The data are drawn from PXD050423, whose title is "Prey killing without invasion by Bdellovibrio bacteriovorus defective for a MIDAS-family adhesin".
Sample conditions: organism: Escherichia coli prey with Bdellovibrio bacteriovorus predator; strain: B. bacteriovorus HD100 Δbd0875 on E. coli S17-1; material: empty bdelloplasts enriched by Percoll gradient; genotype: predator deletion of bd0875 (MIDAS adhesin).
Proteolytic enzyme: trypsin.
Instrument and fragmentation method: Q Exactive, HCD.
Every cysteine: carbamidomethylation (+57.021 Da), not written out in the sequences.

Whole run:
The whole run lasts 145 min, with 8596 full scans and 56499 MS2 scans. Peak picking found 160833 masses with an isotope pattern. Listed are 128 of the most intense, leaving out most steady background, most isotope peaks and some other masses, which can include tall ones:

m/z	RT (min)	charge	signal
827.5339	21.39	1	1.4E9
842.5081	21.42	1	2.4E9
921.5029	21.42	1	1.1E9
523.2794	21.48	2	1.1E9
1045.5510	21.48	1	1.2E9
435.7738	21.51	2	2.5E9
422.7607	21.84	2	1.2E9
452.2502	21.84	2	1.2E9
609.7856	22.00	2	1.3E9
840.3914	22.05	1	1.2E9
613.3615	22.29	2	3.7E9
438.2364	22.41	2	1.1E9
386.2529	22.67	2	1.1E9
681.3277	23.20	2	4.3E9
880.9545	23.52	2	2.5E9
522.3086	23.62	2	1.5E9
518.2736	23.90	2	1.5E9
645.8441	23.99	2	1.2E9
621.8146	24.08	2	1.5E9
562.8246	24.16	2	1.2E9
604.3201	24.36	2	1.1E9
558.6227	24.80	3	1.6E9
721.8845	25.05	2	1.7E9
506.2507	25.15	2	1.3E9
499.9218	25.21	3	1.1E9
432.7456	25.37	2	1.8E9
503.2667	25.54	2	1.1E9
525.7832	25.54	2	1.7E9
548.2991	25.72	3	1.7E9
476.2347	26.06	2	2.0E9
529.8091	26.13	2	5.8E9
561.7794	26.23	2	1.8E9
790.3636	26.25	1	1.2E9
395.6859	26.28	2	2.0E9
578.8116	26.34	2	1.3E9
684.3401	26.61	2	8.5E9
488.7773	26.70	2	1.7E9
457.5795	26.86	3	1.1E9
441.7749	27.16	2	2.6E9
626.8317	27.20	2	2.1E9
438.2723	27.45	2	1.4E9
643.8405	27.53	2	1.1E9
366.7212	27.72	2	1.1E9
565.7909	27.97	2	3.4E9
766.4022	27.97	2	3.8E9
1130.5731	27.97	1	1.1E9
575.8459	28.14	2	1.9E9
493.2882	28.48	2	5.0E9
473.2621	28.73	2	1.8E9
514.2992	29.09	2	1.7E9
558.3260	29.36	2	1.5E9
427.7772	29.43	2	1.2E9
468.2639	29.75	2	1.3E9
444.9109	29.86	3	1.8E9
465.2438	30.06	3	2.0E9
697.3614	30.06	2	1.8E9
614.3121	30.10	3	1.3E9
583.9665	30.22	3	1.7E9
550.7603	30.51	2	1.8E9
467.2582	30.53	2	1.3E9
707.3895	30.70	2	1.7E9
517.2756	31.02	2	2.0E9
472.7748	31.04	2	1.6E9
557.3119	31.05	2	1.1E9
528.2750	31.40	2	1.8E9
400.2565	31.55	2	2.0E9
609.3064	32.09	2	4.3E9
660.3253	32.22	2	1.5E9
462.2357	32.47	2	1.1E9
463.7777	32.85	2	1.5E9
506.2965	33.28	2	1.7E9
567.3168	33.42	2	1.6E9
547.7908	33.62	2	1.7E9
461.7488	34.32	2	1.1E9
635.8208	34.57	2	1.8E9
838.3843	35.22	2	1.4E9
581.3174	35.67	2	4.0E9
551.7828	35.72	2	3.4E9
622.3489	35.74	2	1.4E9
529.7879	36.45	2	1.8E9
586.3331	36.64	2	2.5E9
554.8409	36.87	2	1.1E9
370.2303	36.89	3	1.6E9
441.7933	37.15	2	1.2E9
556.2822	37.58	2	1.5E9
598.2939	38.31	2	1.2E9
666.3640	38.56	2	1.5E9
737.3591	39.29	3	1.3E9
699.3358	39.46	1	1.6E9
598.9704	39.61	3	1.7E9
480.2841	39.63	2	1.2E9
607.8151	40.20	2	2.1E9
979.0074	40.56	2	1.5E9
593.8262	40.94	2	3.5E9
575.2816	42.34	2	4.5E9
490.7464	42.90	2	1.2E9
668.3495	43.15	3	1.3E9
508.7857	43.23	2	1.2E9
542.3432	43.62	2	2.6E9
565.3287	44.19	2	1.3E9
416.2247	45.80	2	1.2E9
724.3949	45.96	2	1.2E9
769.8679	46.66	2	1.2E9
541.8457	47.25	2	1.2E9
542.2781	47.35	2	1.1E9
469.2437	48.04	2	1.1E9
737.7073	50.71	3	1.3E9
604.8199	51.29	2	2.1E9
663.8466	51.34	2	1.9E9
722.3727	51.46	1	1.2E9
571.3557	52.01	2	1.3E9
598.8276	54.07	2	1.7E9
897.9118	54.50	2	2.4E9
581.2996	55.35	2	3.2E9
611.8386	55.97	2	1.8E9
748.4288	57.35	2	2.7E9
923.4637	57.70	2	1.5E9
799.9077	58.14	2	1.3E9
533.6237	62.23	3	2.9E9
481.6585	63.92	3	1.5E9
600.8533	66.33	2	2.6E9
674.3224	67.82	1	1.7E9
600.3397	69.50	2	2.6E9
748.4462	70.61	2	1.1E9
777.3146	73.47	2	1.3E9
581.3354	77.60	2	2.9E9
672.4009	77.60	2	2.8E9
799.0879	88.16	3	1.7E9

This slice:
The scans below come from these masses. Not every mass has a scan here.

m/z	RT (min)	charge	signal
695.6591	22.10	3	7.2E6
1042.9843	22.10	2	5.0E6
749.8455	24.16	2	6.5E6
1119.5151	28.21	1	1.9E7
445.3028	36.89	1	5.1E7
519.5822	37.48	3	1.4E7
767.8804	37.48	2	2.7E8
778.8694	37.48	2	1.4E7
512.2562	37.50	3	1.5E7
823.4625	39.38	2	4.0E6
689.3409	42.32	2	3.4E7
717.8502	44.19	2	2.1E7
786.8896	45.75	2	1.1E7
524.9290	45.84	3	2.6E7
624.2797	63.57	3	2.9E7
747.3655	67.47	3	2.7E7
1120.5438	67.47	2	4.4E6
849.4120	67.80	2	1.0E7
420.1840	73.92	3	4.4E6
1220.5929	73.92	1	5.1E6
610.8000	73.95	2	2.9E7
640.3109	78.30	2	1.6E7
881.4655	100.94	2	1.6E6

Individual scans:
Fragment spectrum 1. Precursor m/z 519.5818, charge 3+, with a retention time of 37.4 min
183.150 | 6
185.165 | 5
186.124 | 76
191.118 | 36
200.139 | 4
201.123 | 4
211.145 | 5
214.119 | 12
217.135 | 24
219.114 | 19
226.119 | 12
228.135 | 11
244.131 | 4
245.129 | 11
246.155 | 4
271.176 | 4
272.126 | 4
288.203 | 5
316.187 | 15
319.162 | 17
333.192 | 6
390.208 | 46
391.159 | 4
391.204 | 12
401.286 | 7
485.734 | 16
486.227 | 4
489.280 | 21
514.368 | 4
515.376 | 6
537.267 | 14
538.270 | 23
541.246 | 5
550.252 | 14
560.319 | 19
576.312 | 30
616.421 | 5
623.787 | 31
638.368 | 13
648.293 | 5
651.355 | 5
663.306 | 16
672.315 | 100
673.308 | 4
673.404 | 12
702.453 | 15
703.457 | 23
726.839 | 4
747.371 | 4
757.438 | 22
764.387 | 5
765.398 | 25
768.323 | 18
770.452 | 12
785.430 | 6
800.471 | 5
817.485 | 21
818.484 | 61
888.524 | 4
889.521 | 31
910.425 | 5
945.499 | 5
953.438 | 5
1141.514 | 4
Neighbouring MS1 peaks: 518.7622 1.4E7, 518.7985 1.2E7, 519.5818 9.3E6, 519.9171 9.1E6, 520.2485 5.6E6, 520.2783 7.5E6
Matches: {"NVPFESGIDSVGSAR and a sodium ion in place of a proton (+21.982 Da), position not fixed by the fragments": "high"}
Peak labels:
246.155,y2
333.192,y3
390.208,y4
489.280,y5
576.312,y6
485.734,y10++
550.252,y11++
623.787,y12++
672.315,y13++
214.119,b2
953.438,y10-NH3
541.246,y11-H2O++
663.306,y13-H2O++
186.124,a2
226.119,internal-SVG-H2O
244.131,internal-SVG

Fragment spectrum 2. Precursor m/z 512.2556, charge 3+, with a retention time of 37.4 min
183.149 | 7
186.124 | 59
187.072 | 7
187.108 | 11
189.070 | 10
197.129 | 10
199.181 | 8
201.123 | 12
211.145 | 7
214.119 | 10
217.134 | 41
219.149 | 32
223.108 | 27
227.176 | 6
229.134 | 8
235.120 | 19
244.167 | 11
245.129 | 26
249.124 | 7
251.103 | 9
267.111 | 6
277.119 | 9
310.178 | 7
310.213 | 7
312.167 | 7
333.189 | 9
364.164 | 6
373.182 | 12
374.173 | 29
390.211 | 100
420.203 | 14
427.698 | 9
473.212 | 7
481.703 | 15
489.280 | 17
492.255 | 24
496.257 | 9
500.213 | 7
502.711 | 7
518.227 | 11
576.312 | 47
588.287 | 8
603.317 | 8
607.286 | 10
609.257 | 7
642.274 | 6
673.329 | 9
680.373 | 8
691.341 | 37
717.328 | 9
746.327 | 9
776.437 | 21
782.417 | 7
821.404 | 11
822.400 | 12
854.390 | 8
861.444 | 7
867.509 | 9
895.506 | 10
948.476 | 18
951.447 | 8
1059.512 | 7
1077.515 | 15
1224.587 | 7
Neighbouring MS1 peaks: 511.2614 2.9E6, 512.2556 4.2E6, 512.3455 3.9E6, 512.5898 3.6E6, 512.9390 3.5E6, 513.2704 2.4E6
Against scan 1, this peptide measures about 21.98 Da lighter. Shared peaks include that scan's b2, y3, y4, y5 and y6.
Matches: {"NVPFESGIDSVGSAR": "very high"}
Peak labels:
333.189,y3
390.211,y4
489.280,y5
576.312,y6
691.341,y7
861.444,y9
948.476,y10
1077.515,y11
1224.587,y12
214.119,b2
373.182,y4-NH3
673.329,y7-H2O
1059.512,y11-H2O
186.124,a2
374.173,internal-PFE
518.227,internal-PFESG

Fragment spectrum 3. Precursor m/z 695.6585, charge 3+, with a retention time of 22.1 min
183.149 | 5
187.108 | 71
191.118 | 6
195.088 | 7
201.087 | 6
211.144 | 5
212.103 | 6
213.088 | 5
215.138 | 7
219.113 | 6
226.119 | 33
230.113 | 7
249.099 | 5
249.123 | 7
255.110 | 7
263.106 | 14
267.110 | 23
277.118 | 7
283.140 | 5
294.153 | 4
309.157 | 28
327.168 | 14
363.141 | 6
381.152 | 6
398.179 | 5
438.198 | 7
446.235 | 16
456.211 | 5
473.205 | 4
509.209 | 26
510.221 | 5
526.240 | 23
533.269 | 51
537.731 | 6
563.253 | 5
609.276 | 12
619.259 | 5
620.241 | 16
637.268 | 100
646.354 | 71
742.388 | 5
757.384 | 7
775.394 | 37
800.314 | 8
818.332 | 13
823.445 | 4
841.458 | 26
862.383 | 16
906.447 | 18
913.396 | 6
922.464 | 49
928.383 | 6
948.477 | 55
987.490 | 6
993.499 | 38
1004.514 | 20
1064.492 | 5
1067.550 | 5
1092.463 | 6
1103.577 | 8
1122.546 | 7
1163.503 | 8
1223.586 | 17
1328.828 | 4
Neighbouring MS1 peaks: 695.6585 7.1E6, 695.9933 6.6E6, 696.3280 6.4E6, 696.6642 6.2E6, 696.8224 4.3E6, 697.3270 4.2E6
Matches: {"HENQQPQTEAFELSAAER": "very high"}
Peak labels:
446.235,y4
533.269,y5
646.354,y6
775.394,y7
922.464,y8
993.499,y9
1122.546,y10
1223.586,y11
267.110,b2
381.152,b3
509.209,b4
255.110,b4++
637.268,b5
862.383,b7
1092.463,b9
1163.503,b10
757.384,y7-H2O
249.099,b2-H2O
363.141,b3-H2O
619.259,b5-H2O
620.241,b5-NH3
473.205,b8-H2O++
537.731,b9-H2O++
609.276,a5
191.118,internal-AF-CO
201.087,internal-EA
212.103,internal-QT-H2O
219.113,internal-AF
226.119,internal-QP
230.113,internal-QT
249.123,internal-FE-CO
277.118,internal-FE
309.157,internal-PQT-H2O
327.168,internal-PQT
456.211,internal-PQTE

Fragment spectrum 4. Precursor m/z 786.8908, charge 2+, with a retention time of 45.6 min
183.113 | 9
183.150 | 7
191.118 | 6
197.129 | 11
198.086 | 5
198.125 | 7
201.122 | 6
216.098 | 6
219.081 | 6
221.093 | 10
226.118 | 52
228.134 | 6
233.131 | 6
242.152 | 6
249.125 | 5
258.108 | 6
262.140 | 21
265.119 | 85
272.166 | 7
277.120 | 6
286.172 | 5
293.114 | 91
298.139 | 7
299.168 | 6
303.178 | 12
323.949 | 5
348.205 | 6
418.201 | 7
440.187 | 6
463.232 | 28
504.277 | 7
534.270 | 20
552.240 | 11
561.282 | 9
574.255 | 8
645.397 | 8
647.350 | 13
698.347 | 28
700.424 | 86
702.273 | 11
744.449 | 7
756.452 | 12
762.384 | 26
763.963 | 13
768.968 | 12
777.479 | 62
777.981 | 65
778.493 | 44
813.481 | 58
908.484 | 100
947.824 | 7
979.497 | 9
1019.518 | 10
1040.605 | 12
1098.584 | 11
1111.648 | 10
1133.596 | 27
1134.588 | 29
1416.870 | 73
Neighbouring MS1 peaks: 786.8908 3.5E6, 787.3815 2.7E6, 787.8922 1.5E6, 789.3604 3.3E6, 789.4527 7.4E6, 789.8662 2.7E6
Matches: {"YEFPQPLHDALDK": "very high"}
Peak labels:
262.140,y2
561.282,y5
698.347,y6
908.484,y8
1133.596,y10
293.114,b2
1019.518,y9-NH3
265.119,a2
348.205,internal-PLH
463.232,internal-PLHD
534.270,internal-PLHDA
647.350,internal-PLHDAL

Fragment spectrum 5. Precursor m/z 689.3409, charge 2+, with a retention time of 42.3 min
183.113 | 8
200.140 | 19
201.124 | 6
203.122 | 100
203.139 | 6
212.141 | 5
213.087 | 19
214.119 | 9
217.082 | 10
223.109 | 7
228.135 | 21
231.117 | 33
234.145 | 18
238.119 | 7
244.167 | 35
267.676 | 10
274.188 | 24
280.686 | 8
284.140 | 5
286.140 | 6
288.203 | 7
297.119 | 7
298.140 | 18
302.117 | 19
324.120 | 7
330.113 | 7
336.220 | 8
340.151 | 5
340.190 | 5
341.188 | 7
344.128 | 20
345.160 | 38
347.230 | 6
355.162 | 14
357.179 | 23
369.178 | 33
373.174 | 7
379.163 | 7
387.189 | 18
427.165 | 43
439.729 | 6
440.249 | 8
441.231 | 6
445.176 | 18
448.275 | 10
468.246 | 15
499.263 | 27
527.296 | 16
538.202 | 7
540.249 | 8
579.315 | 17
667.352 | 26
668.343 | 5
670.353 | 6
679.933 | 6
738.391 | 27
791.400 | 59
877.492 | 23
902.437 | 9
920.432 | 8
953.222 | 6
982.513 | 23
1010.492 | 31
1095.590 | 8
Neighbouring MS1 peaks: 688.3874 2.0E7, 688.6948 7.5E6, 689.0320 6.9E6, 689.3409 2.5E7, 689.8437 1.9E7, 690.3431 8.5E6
Matches: {"MVNLEPDMTISK": "very high"}
Peak labels:
234.145,y2
347.230,y3
448.275,y4
579.315,y5
791.400,y7
920.432,y8
231.117,b2
345.160,b3
902.437,y8-H2O
203.122,a2
340.190,internal-LEP
344.128,internal-PDM
357.179,internal-NLE
445.176,internal-PDMT
Likely co-fragmented peptide: RAEAAPAATGGGIPGM[Oxidation]LPWPK (3+, m/z 688.70): y2 244.167, b5 499.263, y4 527.296, b7 667.352, b8 738.391

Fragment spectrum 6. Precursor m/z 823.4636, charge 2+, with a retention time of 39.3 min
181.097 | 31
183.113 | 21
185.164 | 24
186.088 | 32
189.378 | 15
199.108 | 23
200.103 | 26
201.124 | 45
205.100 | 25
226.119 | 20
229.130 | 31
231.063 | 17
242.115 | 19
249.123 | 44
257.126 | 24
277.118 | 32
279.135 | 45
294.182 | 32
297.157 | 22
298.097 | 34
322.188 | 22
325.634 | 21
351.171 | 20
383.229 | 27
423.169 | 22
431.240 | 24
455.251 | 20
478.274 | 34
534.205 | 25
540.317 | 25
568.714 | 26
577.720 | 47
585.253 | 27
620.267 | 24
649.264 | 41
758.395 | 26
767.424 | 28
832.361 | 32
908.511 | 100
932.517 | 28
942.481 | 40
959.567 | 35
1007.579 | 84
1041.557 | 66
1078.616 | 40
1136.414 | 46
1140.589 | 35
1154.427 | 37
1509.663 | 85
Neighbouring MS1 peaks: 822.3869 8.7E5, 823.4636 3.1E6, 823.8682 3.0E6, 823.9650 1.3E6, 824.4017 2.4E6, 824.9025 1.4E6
Matches: {"AGGAPTLAVGIAHVFHK": "high"}
Peak labels:
431.240,y3
1007.579,y9
1078.616,y10
186.088,b3
257.126,b4
908.511,b11
229.130,a4

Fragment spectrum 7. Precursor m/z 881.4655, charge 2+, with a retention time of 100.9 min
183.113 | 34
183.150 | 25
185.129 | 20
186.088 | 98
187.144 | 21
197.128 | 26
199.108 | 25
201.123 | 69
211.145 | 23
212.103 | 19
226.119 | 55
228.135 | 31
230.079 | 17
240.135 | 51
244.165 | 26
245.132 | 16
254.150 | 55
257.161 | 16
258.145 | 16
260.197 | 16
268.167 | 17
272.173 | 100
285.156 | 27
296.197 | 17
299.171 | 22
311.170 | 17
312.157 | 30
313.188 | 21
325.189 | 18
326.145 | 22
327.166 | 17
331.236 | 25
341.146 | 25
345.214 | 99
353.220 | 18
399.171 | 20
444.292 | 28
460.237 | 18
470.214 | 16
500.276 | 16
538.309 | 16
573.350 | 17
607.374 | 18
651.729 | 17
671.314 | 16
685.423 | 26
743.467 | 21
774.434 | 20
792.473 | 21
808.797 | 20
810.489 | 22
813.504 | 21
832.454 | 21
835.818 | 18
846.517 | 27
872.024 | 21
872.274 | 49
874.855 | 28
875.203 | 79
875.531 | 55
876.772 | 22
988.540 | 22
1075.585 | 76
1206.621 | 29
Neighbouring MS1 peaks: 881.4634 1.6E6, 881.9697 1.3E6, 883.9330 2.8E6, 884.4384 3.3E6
Matches: {"GGAVGTLMSNMGLELALK": "very high"}
Peak labels:
260.197,y2
331.236,y3
743.467,y7
988.540,y9
1075.585,y10
1206.621,y11
186.088,b3
285.156,b4
257.161,a4

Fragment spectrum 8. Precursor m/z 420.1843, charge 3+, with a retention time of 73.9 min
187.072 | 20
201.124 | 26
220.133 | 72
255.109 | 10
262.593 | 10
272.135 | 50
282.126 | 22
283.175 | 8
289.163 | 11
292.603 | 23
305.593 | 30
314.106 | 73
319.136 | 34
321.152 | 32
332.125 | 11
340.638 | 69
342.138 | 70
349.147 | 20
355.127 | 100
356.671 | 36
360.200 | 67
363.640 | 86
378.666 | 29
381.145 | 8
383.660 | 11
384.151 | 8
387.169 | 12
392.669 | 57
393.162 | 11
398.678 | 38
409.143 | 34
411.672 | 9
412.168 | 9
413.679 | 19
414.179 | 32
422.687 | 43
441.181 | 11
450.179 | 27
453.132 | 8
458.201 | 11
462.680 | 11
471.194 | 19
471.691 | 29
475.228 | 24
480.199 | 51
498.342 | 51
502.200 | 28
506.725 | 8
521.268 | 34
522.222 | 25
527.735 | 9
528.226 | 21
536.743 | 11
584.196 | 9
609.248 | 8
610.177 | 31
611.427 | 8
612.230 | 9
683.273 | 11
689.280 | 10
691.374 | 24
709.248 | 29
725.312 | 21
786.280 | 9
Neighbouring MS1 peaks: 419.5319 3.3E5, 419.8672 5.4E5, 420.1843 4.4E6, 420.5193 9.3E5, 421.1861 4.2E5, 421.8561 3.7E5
Matches: {"DAIDALFDANR, carrying a calcium ion in place of two protons (+37.947 Da) at an undetermined site": "high"}
Peak labels:
289.163,y2
360.200,y3
475.228,y4
480.199,y8++
536.743,y9++
187.072,b2
453.132,b4
272.135,y2-NH3
458.201,y4-NH3
471.194,y8-H2O++
471.691,y8-NH3++
527.735,y9-H2O++
528.226,y9-NH3++
414.179,p-H2O+++
409.143,internal-AID[Cation:Ca]A

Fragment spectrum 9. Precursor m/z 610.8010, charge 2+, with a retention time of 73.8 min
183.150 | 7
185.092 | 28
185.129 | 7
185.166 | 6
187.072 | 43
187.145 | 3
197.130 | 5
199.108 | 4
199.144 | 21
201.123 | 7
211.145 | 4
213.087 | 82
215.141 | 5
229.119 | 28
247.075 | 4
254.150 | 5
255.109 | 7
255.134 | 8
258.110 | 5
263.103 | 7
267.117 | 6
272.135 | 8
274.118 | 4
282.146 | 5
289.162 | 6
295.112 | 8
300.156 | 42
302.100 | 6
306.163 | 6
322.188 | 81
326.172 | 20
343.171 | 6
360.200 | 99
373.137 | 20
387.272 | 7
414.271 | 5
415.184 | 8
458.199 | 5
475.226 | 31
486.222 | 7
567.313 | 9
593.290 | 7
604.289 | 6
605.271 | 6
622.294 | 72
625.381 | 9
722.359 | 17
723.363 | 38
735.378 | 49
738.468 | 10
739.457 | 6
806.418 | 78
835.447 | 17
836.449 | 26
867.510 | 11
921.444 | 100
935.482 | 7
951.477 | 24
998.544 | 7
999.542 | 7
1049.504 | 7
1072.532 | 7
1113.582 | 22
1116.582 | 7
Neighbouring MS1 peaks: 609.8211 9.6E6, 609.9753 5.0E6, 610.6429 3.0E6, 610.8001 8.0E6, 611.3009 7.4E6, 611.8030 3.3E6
Relative to scan 8, this peptide measures about 37.94 Da lighter. The peaks in common include that scan's b2, y2, y3 and y4. Shifted by that mass: scan 8's b4 to 415.184.
Matches: {"DAIDALFDANR": "very high"}
Peak labels:
289.162,y2
360.200,y3
475.226,y4
622.294,y5
735.378,y6
806.418,y7
921.444,y8
187.072,b2
300.156,b3
415.184,b4
486.222,b5
272.135,y2-NH3
343.171,y3-NH3
458.199,y4-NH3
604.289,y5-H2O
605.271,y5-NH3
282.146,b3-H2O
185.129,internal-AI
201.123,internal-ID-CO
229.119,internal-ID
263.103,internal-FD

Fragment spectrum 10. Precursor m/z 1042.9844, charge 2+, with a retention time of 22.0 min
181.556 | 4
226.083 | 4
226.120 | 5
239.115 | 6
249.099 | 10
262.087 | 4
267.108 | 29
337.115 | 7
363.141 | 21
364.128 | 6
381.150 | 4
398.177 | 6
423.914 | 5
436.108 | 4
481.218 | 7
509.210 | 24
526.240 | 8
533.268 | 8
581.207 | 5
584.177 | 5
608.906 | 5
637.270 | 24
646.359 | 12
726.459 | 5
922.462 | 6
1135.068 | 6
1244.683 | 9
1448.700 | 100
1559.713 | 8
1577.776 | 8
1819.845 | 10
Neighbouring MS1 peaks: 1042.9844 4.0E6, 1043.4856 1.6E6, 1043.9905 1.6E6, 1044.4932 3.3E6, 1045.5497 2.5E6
The same neutral mass as scan 3, in a different charge state and at about the same time. The peaks in common include that scan's b2, b3, b4, b5, y5, y6 and y8.
Matches: {"HENQQPQTEAFELSAAER": "high"}
Peak labels:
533.268,y5
646.359,y6
922.462,y8
1448.700,y13
267.108,b2
381.150,b3
509.210,b4
637.270,b5
1559.713,y14-NH3
249.099,b2-H2O
363.141,b3-H2O
364.128,b3-NH3
239.115,a2
481.218,a4
226.120,internal-QP

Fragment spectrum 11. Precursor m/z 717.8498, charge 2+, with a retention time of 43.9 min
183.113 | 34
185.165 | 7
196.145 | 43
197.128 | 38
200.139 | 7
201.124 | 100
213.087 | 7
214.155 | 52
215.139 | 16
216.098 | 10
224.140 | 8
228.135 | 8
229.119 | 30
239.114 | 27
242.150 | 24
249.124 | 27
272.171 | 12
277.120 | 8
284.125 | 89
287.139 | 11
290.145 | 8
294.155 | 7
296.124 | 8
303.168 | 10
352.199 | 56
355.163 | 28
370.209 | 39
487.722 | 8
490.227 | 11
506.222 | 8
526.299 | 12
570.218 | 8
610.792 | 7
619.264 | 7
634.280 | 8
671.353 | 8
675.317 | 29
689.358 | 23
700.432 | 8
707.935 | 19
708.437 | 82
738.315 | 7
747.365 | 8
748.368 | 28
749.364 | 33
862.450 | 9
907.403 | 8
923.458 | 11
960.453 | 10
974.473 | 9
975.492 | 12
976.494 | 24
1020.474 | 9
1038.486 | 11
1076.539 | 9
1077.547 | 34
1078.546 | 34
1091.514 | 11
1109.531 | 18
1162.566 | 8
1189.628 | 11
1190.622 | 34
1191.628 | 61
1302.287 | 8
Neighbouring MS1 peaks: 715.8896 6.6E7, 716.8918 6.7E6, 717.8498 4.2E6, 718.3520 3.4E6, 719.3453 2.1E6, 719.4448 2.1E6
Matches: {"EVPADAYYGVHTL": "very high"}
Peak labels:
370.209,y3
526.299,y5
689.358,y6
923.458,y8
1038.486,y9
1109.531,y10
229.119,b2
215.139,y2-H2O
352.199,y3-H2O
671.353,y6-H2O
1020.474,y9-H2O
1091.514,y10-H2O
201.124,a2
284.125,internal-PAD
294.155,internal-GVH
355.163,internal-PADA

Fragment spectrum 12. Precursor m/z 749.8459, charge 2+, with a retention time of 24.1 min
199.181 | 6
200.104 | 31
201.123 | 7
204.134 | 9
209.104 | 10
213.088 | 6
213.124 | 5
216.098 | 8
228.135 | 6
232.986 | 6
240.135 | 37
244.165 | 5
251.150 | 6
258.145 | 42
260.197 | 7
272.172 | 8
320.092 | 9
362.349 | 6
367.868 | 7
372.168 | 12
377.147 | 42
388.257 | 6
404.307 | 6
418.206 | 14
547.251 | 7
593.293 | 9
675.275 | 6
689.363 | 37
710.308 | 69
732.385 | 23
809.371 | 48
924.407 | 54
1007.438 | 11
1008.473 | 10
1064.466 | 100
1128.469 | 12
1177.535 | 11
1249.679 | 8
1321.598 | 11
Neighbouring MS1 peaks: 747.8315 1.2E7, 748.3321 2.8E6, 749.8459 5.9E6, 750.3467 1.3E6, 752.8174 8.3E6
Matches: {"IGSLGM[Oxidation]DVYENER": "very high"}
Peak labels:
418.206,y3
547.251,y4
710.308,y5
809.371,y6
924.407,y7
1128.469,y9
258.145,b3
1007.438,y8-CH4SO
1064.466,y9-CH4SO
1321.598,y12-CH4SO
240.135,b3-H2O
1177.535,b11-H2O
201.123,internal-SL
320.092,internal-GM[Oxidation]D

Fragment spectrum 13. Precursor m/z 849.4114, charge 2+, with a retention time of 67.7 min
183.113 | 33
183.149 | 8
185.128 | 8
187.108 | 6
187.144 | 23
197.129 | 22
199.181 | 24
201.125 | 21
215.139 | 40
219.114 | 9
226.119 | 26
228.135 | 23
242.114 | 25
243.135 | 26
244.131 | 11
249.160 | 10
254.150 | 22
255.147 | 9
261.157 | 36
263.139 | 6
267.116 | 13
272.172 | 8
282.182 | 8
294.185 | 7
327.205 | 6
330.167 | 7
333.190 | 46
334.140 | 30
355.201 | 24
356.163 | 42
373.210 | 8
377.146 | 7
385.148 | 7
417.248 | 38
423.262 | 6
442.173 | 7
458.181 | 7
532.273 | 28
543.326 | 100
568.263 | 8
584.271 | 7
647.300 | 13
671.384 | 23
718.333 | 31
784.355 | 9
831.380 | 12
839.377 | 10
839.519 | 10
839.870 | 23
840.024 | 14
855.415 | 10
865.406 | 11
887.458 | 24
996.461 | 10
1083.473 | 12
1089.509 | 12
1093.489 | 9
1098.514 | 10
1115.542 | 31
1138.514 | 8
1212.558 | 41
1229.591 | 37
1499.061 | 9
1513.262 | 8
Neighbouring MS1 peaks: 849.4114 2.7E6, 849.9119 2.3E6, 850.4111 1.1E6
Matches: {"LSATLESMFADDGVNK": "very high"}
Peak labels:
261.157,y2
417.248,y4
532.273,y5
647.300,y6
718.333,y7
865.406,y8
996.461,y9
1083.473,y10
201.125,b2
373.210,b4
244.131,y2-NH3
784.355,y15-NH3++
183.113,b2-H2O
254.150,b3-H2O
355.201,b4-H2O
330.167,internal-LES
334.140,internal-FAD

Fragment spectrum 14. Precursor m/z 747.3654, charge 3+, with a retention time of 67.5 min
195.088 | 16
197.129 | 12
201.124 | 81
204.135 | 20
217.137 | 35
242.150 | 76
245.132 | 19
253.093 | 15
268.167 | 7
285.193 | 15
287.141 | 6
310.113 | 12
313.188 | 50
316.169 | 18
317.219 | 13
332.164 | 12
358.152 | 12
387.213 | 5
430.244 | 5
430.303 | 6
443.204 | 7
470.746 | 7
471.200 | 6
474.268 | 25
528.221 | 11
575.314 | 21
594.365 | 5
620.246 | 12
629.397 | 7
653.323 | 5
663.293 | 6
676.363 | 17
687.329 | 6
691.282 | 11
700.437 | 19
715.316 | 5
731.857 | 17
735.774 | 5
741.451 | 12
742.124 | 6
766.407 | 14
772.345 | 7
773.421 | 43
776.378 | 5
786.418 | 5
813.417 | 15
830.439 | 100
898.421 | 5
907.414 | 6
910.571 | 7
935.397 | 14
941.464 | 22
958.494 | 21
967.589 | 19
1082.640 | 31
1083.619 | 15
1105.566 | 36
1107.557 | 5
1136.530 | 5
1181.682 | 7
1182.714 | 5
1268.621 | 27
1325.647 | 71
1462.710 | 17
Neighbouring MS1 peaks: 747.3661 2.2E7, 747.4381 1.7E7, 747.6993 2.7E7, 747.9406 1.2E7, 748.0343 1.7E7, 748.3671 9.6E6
Matches: {"TVMLAFDHGYFQGPTTGLER": "very high"}
Peak labels:
474.268,y4
575.314,y5
676.363,y6
773.421,y7
387.213,y7++
830.439,y8
958.494,y9
1105.566,y10
1268.621,y11
1325.647,y12
1462.710,y13
731.857,y13++
898.421,y16++
201.124,b2
332.164,b3
813.417,y8-NH3
941.464,y9-NH3
470.746,y9-H2O++
195.088,internal-HG
217.137,internal-ML-CO
245.132,internal-ML
253.093,internal-DH
310.113,internal-DHG
316.169,internal-MLA
358.152,internal-HGY
471.200,internal-AFDH

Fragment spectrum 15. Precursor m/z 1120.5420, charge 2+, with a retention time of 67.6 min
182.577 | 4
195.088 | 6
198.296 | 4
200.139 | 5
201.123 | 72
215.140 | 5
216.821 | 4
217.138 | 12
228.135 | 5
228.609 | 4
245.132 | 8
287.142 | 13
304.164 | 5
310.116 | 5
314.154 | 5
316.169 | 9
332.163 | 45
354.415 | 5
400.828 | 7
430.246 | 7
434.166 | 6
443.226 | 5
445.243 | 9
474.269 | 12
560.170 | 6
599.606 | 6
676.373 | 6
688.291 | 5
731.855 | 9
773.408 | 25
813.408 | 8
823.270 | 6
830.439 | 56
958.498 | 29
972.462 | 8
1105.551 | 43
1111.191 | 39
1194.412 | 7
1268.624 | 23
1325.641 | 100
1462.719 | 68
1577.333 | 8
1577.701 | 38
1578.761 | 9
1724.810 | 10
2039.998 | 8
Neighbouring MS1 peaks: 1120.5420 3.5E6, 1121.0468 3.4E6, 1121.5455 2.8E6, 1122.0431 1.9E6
Same neutral mass as scan 14, in a different charge state and at about the same time. The peaks in common include scan 14's y7, y8, y9, y10, y11, y12, y13 and y13++.
Matches: {"TVMLAFDHGYFQGPTTGLER": "very high"}
Peak labels:
304.164,y2
474.269,y4
676.373,y6
773.408,y7
830.439,y8
958.498,y9
1105.551,y10
1268.624,y11
1325.641,y12
1462.719,y13
731.855,y13++
1724.810,y15
2039.998,y18
201.123,b2
332.163,b3
445.243,b4
972.462,b9
813.408,y8-NH3
314.154,b3-H2O
195.088,internal-HG
217.138,internal-ML-CO
245.132,internal-ML
310.116,internal-DHG
316.169,internal-MLA

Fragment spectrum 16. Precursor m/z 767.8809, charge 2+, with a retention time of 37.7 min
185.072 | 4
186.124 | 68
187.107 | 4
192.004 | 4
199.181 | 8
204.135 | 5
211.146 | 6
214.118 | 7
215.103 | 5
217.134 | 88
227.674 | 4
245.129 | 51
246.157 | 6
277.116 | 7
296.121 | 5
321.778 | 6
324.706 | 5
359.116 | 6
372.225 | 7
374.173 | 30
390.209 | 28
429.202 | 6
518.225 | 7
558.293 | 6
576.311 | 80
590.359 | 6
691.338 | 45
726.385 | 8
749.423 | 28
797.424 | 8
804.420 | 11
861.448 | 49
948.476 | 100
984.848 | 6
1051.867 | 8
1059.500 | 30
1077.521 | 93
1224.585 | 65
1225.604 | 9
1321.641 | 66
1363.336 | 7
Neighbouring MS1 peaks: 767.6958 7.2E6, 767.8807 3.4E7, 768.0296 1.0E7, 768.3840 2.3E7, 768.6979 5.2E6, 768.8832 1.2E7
The same neutral mass as scan 2, in a different charge state and at about the same time. Recurring here: that scan's b2, y4, y6, y7, y9, y10, y11 and y12.
Matches: {"NVPFESGIDSVGSAR": "very high"}
Peak labels:
246.157,y2
390.209,y4
576.311,y6
691.338,y7
804.420,y8
861.448,y9
948.476,y10
1077.521,y11
1224.585,y12
1321.641,y13
214.118,b2
558.293,y6-H2O
1059.500,y11-H2O
186.124,a2
187.107,internal-SV
217.134,internal-PF-CO
245.129,internal-PF
277.116,internal-FE
374.173,internal-PFE
518.225,internal-PFESG

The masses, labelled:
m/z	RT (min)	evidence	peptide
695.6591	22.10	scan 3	HENQQPQTEAFELSAAER
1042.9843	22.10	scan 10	HENQQPQTEAFELSAAER
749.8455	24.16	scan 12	IGSLGM[Oxidation]DVYENER
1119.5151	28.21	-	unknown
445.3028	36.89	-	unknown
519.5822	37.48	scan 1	NVPFESGIDSVGSAR with a sodium ion in place of a proton (+21.982 Da) (unlocalised)
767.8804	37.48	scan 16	NVPFESGIDSVGSAR
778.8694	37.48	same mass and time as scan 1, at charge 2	NVPFESGIDSVGSAR and a sodium ion in place of a proton (+21.982 Da), position not fixed by the fragments
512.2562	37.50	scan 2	NVPFESGIDSVGSAR
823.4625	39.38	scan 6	AGGAPTLAVGIAHVFHK
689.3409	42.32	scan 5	MVNLEPDMTISK
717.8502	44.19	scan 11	EVPADAYYGVHTL
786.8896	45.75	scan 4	YEFPQPLHDALDK
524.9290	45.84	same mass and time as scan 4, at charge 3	YEFPQPLHDALDK
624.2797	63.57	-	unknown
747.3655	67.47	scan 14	TVMLAFDHGYFQGPTTGLER
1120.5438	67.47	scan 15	TVMLAFDHGYFQGPTTGLER
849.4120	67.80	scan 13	LSATLESMFADDGVNK
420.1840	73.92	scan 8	DAIDALFDANR and a calcium ion in place of two protons (+37.947 Da), position not fixed by the fragments
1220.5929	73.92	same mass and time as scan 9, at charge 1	DAIDALFDANR
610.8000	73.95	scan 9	DAIDALFDANR
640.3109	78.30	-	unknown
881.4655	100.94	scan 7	GGAVGTLMSNMGLELALK